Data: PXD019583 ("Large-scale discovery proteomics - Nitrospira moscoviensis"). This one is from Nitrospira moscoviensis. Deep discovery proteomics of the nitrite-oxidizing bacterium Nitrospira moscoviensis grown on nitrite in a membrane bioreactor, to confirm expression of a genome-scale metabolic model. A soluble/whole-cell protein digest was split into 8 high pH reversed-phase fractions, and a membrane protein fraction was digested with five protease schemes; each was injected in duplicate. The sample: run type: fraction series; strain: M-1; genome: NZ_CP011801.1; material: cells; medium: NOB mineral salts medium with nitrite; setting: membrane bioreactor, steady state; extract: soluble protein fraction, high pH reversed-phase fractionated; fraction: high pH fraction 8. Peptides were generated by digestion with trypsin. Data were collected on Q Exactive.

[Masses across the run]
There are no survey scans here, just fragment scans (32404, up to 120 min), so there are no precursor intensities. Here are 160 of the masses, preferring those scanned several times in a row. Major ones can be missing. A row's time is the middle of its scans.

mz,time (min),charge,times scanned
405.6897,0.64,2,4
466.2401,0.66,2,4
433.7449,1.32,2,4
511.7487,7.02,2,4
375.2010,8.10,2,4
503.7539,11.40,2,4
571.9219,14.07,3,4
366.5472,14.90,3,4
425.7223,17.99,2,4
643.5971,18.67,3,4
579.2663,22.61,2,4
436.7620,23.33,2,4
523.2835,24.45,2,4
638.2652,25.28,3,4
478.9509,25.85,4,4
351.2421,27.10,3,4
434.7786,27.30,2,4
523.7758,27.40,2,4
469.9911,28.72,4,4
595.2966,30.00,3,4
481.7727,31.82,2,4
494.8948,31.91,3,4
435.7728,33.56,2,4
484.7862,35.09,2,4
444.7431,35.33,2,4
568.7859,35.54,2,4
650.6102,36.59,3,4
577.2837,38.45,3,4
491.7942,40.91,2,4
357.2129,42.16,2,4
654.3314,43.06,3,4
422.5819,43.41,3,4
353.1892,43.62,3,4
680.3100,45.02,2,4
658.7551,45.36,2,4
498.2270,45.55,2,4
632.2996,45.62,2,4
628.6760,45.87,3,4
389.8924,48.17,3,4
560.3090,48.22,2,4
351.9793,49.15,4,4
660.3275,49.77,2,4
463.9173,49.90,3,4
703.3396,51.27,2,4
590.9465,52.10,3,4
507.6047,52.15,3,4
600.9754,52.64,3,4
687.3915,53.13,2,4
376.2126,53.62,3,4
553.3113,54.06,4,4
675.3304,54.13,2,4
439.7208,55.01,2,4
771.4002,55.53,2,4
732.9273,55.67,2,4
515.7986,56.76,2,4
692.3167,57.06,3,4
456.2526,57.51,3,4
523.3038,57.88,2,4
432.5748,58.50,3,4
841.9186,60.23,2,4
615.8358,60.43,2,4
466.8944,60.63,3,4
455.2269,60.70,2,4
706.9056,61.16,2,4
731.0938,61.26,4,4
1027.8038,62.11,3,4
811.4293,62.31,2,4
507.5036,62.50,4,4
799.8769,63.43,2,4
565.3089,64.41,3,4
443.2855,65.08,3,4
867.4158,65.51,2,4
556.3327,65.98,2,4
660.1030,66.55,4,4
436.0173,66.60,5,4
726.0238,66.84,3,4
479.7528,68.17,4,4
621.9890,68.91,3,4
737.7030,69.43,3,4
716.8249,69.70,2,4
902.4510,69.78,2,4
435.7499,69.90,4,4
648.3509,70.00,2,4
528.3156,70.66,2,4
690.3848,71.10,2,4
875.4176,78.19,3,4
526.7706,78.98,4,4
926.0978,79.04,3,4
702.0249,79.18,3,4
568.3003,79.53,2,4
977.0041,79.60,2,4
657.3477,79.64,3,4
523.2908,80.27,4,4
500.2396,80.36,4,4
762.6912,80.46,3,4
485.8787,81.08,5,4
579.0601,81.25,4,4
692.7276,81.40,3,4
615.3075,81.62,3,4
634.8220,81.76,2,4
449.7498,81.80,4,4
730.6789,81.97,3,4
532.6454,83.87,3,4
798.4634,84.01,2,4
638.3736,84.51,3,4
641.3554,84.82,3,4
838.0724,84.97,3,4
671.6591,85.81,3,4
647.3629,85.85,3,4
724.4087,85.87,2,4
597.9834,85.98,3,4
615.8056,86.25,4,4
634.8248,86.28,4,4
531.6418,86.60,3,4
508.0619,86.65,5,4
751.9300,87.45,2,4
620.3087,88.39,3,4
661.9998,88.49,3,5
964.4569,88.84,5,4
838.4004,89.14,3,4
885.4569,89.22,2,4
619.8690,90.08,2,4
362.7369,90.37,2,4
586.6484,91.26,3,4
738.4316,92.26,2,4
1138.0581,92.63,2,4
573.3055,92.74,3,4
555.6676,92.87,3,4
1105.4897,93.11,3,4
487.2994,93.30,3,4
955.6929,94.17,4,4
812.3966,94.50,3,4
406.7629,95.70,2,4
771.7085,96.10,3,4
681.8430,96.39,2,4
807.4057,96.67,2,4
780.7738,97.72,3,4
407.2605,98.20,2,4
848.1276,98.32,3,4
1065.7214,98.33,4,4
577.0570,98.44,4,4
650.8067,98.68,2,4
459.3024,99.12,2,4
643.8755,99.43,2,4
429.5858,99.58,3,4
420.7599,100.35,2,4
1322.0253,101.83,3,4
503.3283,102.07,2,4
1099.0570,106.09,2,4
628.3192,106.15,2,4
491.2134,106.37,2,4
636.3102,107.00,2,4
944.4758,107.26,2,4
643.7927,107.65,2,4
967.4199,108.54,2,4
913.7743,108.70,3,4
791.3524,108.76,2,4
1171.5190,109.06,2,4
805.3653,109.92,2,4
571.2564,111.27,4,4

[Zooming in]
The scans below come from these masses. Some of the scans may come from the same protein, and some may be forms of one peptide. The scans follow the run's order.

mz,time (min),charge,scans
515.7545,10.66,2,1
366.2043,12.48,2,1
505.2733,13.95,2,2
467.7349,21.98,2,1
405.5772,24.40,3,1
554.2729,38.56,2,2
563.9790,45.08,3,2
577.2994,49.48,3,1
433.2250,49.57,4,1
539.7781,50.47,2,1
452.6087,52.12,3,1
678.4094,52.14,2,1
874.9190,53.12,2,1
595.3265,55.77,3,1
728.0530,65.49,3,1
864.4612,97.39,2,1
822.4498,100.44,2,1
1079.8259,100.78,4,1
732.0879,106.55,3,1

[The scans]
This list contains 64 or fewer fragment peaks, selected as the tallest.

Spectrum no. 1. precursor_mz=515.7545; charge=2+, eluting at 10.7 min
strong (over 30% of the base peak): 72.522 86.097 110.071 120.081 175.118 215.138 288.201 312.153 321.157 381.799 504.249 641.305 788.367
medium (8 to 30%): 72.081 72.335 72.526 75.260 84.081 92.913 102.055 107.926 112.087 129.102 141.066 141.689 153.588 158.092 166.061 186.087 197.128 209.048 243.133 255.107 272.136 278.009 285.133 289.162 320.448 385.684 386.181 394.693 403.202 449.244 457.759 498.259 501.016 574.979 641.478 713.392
Peak labels:
y1: 175.118
y2: 289.162
y3: 403.202
y4: 504.249
y5: 641.305
y5 2+: 321.157
y6: 788.367
y6 2+: 394.693
b2: 243.133
y1-NH3: 158.092
y2-NH3: 272.136
y3-NH3: 386.181
y5-H2O 2+: 312.153
y6-H2O 2+: 385.684
a1: 102.055
a2: 215.138
int. FH: 285.133
imm L/I: 86.097
imm H: 110.071
imm R-NH3: 112.087
imm F: 120.081
Match: EIFHTNNR, confident
From: Purine catabolism protein PucG (pucG, A0A0K2G960)

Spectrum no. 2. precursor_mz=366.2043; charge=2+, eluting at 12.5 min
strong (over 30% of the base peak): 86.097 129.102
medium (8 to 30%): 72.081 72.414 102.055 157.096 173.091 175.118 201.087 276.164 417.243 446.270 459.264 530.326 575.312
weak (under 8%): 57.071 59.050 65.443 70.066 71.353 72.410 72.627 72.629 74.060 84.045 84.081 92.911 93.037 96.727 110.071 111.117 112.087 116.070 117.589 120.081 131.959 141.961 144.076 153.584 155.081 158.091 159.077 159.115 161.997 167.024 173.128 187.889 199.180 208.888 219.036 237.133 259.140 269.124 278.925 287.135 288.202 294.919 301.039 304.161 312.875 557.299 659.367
Peak labels:
y1: 175.118
y2: 276.164
y4: 446.270
y5: 575.312
b2: 157.096
y1-NH3: 158.091
y2-NH3: 259.140
a2: 129.102
imm V: 72.081
imm T: 74.060
imm E-H2O: 84.045
imm L/I: 86.097
imm E: 102.055
imm R-NH3: 112.087
Match: GVEGITR, probable
From: Leucine--tRNA ligase (leuS, A0A0K2GJ43)

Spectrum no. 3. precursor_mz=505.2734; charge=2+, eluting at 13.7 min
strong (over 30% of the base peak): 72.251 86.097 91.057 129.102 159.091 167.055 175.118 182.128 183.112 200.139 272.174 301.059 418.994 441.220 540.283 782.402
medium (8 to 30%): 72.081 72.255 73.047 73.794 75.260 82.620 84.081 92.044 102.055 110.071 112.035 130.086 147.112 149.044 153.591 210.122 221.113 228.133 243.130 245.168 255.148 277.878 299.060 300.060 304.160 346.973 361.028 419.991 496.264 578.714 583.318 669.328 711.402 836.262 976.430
Peak labels:
y1: 175.118
y2: 304.160
y3: 441.220
y4: 540.283
y5: 669.328
b2: 228.133
b2-H2O: 210.122
a2: 200.139
parent-H2O 2+: 496.264
imm V: 72.081
imm L/I: 86.097
imm E: 102.055
imm H: 110.071
Match: QVLEVHER, confident
From: CHASE3 domain-containing protein (NITMOv2_4532, A0A0K2GJ01)

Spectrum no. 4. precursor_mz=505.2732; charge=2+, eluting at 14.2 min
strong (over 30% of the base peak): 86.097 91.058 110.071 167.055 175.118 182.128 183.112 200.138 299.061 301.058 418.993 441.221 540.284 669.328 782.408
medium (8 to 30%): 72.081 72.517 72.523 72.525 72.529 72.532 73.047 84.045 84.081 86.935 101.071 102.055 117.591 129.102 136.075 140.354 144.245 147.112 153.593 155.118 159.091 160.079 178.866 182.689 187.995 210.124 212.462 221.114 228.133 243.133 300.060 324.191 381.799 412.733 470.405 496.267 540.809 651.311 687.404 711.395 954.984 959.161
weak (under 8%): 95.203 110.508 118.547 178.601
The same precursor as scan 3 and at about the same time. Shared peaks include that scan's b2, y1, y3, y4 and y5.
Peak labels:
y1: 175.118
y3: 441.221
y4: 540.284
y5: 669.328
y6: 782.408
b2: 228.133
y5-H2O: 651.311
b2-H2O: 210.124
b3-NH3: 324.191
a1: 101.071
a2: 200.138
parent-H2O 2+: 496.267
imm V: 72.081
imm E-H2O: 84.045
imm L/I: 86.097
imm E: 102.055
imm H: 110.071
Match: QVLEVHER, confident
From: CHASE3 domain-containing protein (NITMOv2_4532, A0A0K2GJ01)

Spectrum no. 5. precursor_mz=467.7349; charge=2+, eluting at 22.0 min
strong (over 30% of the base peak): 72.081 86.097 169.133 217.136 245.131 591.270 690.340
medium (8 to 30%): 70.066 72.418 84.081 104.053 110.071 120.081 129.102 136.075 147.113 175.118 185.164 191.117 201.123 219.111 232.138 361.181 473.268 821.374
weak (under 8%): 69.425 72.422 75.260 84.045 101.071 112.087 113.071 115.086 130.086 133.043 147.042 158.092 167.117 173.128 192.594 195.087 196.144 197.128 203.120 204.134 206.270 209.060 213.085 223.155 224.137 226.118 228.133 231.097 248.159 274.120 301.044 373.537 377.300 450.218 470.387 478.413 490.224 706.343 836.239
Peak labels:
y1: 175.118
y2: 232.138
y3: 361.181
y4: 490.224
y5: 591.270
y6: 690.340
y7: 821.374
b2: 245.131
y1-NH3: 158.092
a2: 217.136
int. VT-CO: 173.128
int. VT: 201.123
int. TE-H2O: 213.085
int. TE: 231.097
imm V: 72.081
imm E-H2O: 84.045
imm L/I: 86.097
imm M: 104.053
imm R-NH3: 112.087
Match: LMVTEEGR, confident
From: Leucine--tRNA ligase (leuS, A0A0K2GJ43)

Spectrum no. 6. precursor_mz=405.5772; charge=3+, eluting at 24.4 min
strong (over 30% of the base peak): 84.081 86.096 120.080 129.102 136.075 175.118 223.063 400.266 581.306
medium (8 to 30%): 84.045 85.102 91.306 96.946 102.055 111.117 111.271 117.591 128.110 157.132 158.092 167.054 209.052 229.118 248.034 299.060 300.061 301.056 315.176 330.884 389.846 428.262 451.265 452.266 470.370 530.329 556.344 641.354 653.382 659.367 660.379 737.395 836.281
Peak labels:
y1: 175.118
y4: 530.329
y5: 659.367
b3: 315.176
b3 2+: 158.092
b4: 428.262
y5-H2O: 641.354
a4: 400.266
imm E-H2O: 84.045
imm K-NH3: 84.081
imm L/I: 86.096
imm E: 102.055
Match: RSALKEELLR, confident
From: CHASE3 domain-containing protein (NITMOv2_4532, A0A0K2GJ01)

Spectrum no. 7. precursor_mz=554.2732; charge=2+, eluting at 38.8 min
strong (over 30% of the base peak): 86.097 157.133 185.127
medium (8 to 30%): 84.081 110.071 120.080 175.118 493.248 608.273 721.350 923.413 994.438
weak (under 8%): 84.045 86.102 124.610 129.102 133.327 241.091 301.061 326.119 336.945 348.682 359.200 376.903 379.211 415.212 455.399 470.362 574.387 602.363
Peak labels:
y1: 175.118
y3: 379.211
y4: 493.248
y5: 608.273
y6: 721.350
y8: 923.413
y9: 994.438
b2: 185.127
a2: 157.133
imm L/I: 86.097
imm F: 120.080
Match: LASDIDNGFR, confident
From: CHASE3 domain-containing protein (NITMOv2_4532, A0A0K2GJ01)

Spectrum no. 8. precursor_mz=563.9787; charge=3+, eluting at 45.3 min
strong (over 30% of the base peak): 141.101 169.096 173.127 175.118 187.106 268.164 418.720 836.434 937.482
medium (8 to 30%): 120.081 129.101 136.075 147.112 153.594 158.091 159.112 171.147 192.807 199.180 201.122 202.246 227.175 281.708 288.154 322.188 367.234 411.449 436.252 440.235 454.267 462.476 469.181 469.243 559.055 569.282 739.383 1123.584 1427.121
Peak labels:
y1: 175.118
y3: 440.235
y4: 569.282
y6: 739.383
y7: 836.434
y7 2+: 418.720
y8: 937.482
y8 2+: 469.243
y10: 1123.584
b2: 201.122
y1-NH3: 158.091
a2: 173.127
int. PA-CO: 141.101
int. VS-CO: 159.112
int. PA: 169.096
int. VS: 187.106
int. PAV: 268.164
int. SVT: 288.154
int. PAVV: 367.234
int. PAVVS: 454.267
Match: LSPAVVSVTPGLEHQR, confident
From: Leucine--tRNA ligase (leuS, A0A0K2GJ43)

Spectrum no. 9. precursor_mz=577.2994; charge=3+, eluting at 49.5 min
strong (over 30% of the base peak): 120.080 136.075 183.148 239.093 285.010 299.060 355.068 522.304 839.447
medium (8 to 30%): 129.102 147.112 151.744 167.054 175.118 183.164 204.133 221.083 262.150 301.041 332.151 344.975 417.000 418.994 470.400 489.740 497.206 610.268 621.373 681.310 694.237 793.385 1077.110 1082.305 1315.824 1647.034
Peak labels:
y1: 175.118
y4: 522.304
y5: 621.373
y7: 839.447
b5: 610.268
b6: 681.310
b9 2+: 489.740
b6-H2O 2+: 332.151
imm Y: 136.075
Match: AYHHTAPISMVYALR, confident
From: Purine catabolism protein PucG (pucG, A0A0K2G960)

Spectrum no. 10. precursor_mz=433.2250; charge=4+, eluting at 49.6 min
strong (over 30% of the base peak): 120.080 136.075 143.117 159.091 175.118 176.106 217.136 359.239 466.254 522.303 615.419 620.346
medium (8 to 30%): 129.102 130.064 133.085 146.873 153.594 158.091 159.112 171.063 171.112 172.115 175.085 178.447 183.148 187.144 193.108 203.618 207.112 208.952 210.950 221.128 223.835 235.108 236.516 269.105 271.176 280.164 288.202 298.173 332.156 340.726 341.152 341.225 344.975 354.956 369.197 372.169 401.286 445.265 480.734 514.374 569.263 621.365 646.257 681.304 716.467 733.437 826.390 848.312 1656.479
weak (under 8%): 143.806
Same neutral mass as scan 9, at another charge and at about the same time. The peaks in common include scan 9's b6, y1, y4 and y5.
Peak labels:
y1: 175.118
y2: 288.202
y3: 359.239
y4: 522.303
y5: 621.365
b2: 235.108
b3: 372.169
b6: 681.304
y1-NH3: 158.091
y2-NH3: 271.176
y3-H2O: 341.225
b6-H2O 2+: 332.156
b9-H2O 2+: 480.734
a2: 207.112
int. PIS-H2O: 280.164
int. PIS: 298.173
imm Y: 136.075
Match: AYHHTAPISMVYALR, confident
From: Purine catabolism protein PucG (pucG, A0A0K2G960)

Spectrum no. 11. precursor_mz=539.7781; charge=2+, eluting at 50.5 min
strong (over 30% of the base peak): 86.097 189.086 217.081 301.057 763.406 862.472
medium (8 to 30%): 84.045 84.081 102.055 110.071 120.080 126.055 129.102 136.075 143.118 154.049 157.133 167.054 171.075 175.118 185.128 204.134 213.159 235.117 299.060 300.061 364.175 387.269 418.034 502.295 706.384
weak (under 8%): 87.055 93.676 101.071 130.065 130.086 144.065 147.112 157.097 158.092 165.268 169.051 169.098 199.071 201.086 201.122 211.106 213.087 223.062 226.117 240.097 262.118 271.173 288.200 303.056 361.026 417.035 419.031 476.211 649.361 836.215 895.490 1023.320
Peak labels:
y1: 175.118
y2: 288.200
y3: 387.269
y4: 502.295
y5: 649.361
y6: 706.384
y7: 763.406
y8: 862.472
b2: 217.081
y1-NH3: 158.092
y2-NH3: 271.173
b2-H2O: 199.071
a2: 189.086
int. VG-CO: 129.102
int. VG: 157.097
int. VI: 213.159
int. GGF: 262.118
imm E-H2O: 84.045
imm L/I: 86.097
imm E: 102.055
imm F: 120.080
Match: SEVGGFDVIR, confident
From: Leucine--tRNA ligase (leuS, A0A0K2GJ43)

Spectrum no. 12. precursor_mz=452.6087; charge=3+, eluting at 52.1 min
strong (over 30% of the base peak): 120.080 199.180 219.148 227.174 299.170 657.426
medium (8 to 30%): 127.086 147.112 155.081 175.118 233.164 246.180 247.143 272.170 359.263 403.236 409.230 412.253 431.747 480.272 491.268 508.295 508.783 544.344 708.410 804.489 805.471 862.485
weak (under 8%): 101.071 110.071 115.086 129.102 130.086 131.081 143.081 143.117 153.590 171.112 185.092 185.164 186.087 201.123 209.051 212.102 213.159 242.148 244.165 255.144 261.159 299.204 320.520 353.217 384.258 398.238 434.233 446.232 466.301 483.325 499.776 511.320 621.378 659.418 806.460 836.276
Peak labels:
y1: 175.118
y2: 272.170
y3: 409.230
y4: 508.295
y5: 621.378
y6: 708.410
y7 2+: 403.236
y8: 862.485
y8 2+: 431.747
y9 2+: 480.272
y10 2+: 508.783
b2: 227.174
y2-NH3: 255.144
y4-NH3: 491.268
y10-H2O 2+: 499.776
a2: 199.180
int. GPG: 212.102
imm H: 110.071
Match: LLLGPGPSLVHPR, confident
From: Purine catabolism protein PucG (pucG, A0A0K2G960)

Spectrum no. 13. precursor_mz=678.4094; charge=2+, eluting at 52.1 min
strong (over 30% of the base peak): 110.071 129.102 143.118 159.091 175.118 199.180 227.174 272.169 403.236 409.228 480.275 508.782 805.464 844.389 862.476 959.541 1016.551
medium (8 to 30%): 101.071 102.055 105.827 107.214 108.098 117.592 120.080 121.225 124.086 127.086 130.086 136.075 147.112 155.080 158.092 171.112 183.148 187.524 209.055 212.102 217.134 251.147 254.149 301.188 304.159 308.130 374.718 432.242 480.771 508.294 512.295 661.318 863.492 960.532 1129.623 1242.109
The same neutral mass as scan 12, in a different charge state and at about the same time. Recurring here: that scan's y1, y2, y3, y4, y7 2+, y8, y9 2+ and y10 2+.
Peak labels:
y1: 175.118
y2: 272.169
y3: 409.228
y4: 508.294
y7: 805.464
y7 2+: 403.236
y8: 862.476
y9: 959.541
y9 2+: 480.275
y10: 1016.551
y10 2+: 508.782
y11: 1129.623
b2: 227.174
y1-NH3: 158.092
a2: 199.180
int. GP-CO: 127.086
int. LG-CO: 143.118
int. GP: 155.080
int. LG: 171.112
int. GPG: 212.102
imm H: 110.071
Match: LLLGPGPSLVHPR, confident
From: Purine catabolism protein PucG (pucG, A0A0K2G960)

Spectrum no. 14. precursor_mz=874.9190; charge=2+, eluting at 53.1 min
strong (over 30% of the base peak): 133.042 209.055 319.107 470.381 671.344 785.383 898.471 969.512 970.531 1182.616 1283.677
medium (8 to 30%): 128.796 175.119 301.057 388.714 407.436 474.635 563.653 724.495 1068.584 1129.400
Peak labels:
y1: 175.119
y6: 671.344
y7: 785.383
y8: 898.471
y9: 969.512
y10: 1068.584
y12: 1182.616
y13: 1283.677
b3: 319.107
imm C(cam): 133.042
Match: TGC[Carbamidomethyl]FTGGVAINPVNGER, confident
From: Leucine--tRNA ligase (leuS, A0A0K2GJ43)

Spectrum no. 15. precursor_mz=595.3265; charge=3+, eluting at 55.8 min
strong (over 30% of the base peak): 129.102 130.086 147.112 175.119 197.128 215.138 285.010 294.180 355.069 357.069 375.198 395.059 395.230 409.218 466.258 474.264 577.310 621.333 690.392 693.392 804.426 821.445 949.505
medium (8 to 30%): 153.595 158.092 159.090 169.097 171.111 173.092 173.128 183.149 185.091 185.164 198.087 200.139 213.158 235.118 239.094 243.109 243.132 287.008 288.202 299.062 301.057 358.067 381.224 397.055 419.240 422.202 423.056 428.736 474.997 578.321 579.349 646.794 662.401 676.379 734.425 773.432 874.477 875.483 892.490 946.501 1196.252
Peak labels:
y1: 147.112
y2: 294.180
y3: 395.230
y4: 466.258
y5: 579.349
y6: 693.392
y7: 821.445
b4: 409.218
b6: 577.310
b7: 690.392
b9: 892.490
y1-H2O: 129.102
y1-NH3: 130.086
y6-NH3: 676.379
y7-NH3: 804.426
b8-H2O: 773.432
b9-H2O: 874.477
a4: 381.224
a7: 662.401
int. IHPA: 419.240
b9-H2O iso1: 875.483
Match: TGIHPAITTAQNIATFK, confident
From: Leucine--tRNA ligase (leuS, A0A0K2GJ43)
Likely interfering peptide: ELQSIFVAER [z=2] - y1 175.119, b2 243.132, y3 375.198, y4 474.264, y5 621.333, y8 949.505

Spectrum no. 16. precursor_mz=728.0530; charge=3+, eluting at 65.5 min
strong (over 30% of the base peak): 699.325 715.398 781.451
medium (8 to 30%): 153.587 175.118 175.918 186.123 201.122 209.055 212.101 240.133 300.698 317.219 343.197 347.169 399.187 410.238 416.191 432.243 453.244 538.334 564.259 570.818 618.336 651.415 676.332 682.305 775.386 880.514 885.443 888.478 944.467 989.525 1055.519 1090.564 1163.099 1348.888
Peak labels:
y3: 317.219
y4: 432.243
y6: 618.336
y7: 715.398
y9: 944.467
b4: 343.197
b9: 781.451
b10: 880.514
b3-H2O: 212.101
int. PAA: 240.133
int. DPSV: 399.187
int. PAAAV: 410.238
Match: ASALKPAAAVLNMNDPSVDGLK, probable
From: Response regulatory domain-containing protein (NITMOv2_0945, A0A0K2G929)
Likely interfering peptide: YSITTLVVTEGDR [z=2] - y1 175.118, y3 347.169, y8 888.478, y9 989.525, y10 1090.564

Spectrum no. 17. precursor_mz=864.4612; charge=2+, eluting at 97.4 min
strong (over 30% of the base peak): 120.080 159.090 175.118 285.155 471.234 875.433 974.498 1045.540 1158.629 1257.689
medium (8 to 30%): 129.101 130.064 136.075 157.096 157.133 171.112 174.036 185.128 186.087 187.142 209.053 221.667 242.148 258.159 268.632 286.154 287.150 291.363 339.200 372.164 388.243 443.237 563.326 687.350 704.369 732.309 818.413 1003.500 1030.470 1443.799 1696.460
Peak labels:
y1: 175.118
y6: 704.369
y7: 818.413
y8: 875.433
y9: 974.498
y10: 1045.540
y11: 1158.629
y12: 1257.689
b2: 157.096
b3: 285.155
b4: 471.234
y6-NH3: 687.350
a2: 129.101
a4: 443.237
int. LA-CO: 157.133
int. AV: 171.112
int. LA: 185.128
int. GQ: 186.087
int. WV-CO: 258.159
int. WV: 286.154
int. GQW: 372.164
imm F: 120.080
imm W: 159.090
Match: VGQWVLAVGNPFGLDR, confident
From: Putative periplasmic serine endoprotease DegP-like (NITMOv2_2058, A0A0K2GC01)

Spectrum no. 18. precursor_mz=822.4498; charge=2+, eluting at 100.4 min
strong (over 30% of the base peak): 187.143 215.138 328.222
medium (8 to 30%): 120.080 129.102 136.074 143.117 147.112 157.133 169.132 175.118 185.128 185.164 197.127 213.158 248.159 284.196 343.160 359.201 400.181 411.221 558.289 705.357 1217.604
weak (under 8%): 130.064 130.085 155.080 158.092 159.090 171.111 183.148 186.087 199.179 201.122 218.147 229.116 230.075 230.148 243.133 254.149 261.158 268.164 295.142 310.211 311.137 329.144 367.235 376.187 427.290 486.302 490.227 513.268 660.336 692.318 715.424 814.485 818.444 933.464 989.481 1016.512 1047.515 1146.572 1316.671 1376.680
Peak labels:
y1: 147.112
y2: 248.159
y3: 411.221
y4: 558.289
y5: 705.357
y6: 818.444
y7: 933.464
y8: 1047.515
y9: 1146.572
y10: 1217.604
y11: 1316.671
b2: 215.138
b3: 328.222
b4: 427.290
y1-H2O: 129.102
y1-NH3: 130.085
y2-H2O: 230.148
b2-H2O: 197.127
b3-H2O: 310.211
a2: 187.143
int. VA-CO: 143.117
int. VA: 171.111
int. LV-CO: 185.164
int. DI-CO: 201.122
int. LV: 213.158
int. DI: 229.116
int. ND: 230.075
int. IF: 261.158
int. LVA: 284.196
int. FF: 295.142
int. FY: 311.137
int. VND: 329.144
int. NDI: 343.160
int. DIF: 376.187
int. AVND: 400.181
int. NDIF: 490.227
imm F: 120.080
imm Y: 136.074
Match: TILVAVNDIFFYTK, confident
From: Response regulatory domain-containing protein (NITMOv2_0945, A0A0K2G929)

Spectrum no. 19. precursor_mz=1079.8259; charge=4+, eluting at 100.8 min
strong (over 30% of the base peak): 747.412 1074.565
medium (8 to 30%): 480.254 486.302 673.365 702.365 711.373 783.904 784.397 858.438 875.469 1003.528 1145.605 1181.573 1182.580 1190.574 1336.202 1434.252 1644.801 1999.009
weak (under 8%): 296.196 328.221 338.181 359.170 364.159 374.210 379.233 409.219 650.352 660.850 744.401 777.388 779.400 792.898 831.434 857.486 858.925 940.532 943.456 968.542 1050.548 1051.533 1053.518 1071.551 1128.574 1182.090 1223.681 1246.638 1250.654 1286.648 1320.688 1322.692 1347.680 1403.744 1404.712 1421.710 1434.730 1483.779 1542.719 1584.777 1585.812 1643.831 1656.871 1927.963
Peak labels:
y2: 338.181
y3: 409.219
y4: 480.254
y6: 650.352
y7: 747.412
y7 2+: 374.210
y8: 875.469
y9: 1003.528
y10: 1074.565
y11: 1145.605
y12: 1246.638
y13: 1347.680
b7: 831.434
b12: 1320.688
b12 2+: 660.850
b13 2+: 711.373
b14: 1584.777
b14 2+: 792.898
b15 2+: 858.438
b17: 1927.963
b18: 1999.009
b23 2+: 1286.648
b24 2+: 1336.202
b26 2+: 1434.252
b27 2+: 1483.779
y11-NH3: 1128.574
b13-H2O: 1403.744
b13-NH3: 1404.712
b13-H2O 2+: 702.365
b14-H2O 2+: 783.904
b14-NH3 2+: 784.397
int. VPV: 296.196
int. PEH: 364.159
int. PEHPLV: 673.365
Match: IFTTRPDTLFGATYMVLAPEHPLVPVVTTAAQQPAVAAYR selected as M+3, confident
From: Leucine--tRNA ligase (leuS, A0A0K2GJ43)

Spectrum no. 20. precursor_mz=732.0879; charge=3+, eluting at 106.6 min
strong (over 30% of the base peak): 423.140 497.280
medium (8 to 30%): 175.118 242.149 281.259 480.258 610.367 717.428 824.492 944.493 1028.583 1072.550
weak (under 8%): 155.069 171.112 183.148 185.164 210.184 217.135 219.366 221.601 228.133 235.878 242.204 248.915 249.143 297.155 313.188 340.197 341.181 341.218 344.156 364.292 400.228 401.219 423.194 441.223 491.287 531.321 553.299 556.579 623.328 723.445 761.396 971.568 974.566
Peak labels:
y1: 175.118
y4: 400.228
y5: 497.280
y5 2+: 249.143
y6: 610.367
y7: 723.445
y8: 824.492
y9: 971.568
y10: 1028.583
b2: 228.133
y5-NH3: 480.258
y21-H2O 2+: 974.566
b3-H2O: 297.155
b6-NH3: 553.299
int. VA: 171.112
int. AGL: 242.149
int. LVAG: 341.218
int. NSAA: 344.156
Match: LNSAALVAGLAALGFTLLPPAGR selected as M+1, likely or LN[Deamidated]SAALVAGLAALGFTLLPPAGR, unlikely
Either deamidation, or the instrument picked a heavier isotope.
From: Purine catabolism protein PucG (pucG, A0A0K2G960)

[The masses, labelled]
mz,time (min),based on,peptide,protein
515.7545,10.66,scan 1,EIFHTNNR,pucG
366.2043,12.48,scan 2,GVEGITR,leuS
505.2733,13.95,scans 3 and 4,QVLEVHER,CHASE3 domain-containing protein (A0A0K2GJ01)
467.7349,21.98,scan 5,LMVTEEGR,leuS
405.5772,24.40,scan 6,RSALKEELLR,CHASE3 domain-containing protein (A0A0K2GJ01)
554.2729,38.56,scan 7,LASDIDNGFR,CHASE3 domain-containing protein (A0A0K2GJ01)
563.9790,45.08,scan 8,LSPAVVSVTPGLEHQR,leuS
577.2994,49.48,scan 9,AYHHTAPISMVYALR,pucG
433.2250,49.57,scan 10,AYHHTAPISMVYALR,pucG
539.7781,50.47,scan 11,SEVGGFDVIR,leuS
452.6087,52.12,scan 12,LLLGPGPSLVHPR,pucG
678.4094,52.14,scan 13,LLLGPGPSLVHPR,pucG
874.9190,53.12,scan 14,TGC[Carbamidomethyl]FTGGVAINPVNGER,leuS
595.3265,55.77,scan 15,TGIHPAITTAQNIATFK,leuS
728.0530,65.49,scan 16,ASALKPAAAVLNMNDPSVDGLK,Response regulatory domain-containing protein (A0A0K2G929)
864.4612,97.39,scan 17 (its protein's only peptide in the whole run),VGQWVLAVGNPFGLDR,Putative periplasmic serine endoprotease DegP-like (A0A0K2GC01) (rests on one peptide)
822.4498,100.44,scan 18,TILVAVNDIFFYTK,Response regulatory domain-containing protein (A0A0K2G929)
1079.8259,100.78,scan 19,IFTTRPDTLFGATYMVLAPEHPLVPVVTTAAQQPAVAAYR selected as M+3,leuS
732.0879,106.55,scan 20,LNSAALVAGLAALGFTLLPPAGR selected as M+1 (uncertain),pucG

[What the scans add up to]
- Scans 1, 9, 10, 12, 13 and 20: 4 peptides of Purine catabolism protein PucG (pucG, A0A0K2G960). These scans cover residues 10-22, 52-59, 244-258 and 278-300 of its 398 residues.
- Scans 2, 5, 8, 11, 14, 15 and 19: 7 peptides of Leucine--tRNA ligase (leuS, A0A0K2GJ43). These scans cover residues 94-110, 177-186, 245-284, 303-319, 628-634 and 642-665 of its 811 residues.
- Scans 3, 4, 6 and 7: 3 peptides of CHASE3 domain-containing protein (NITMOv2_4532, A0A0K2GJ01). These scans cover residues 38-55 and 59-68 of its 213 residues.
- Scans 16 and 18: 2 peptides of Response regulatory domain-containing protein (NITMOv2_0945, A0A0K2G929). These scans cover residues 18-31 and 56-77 of its 147 residues.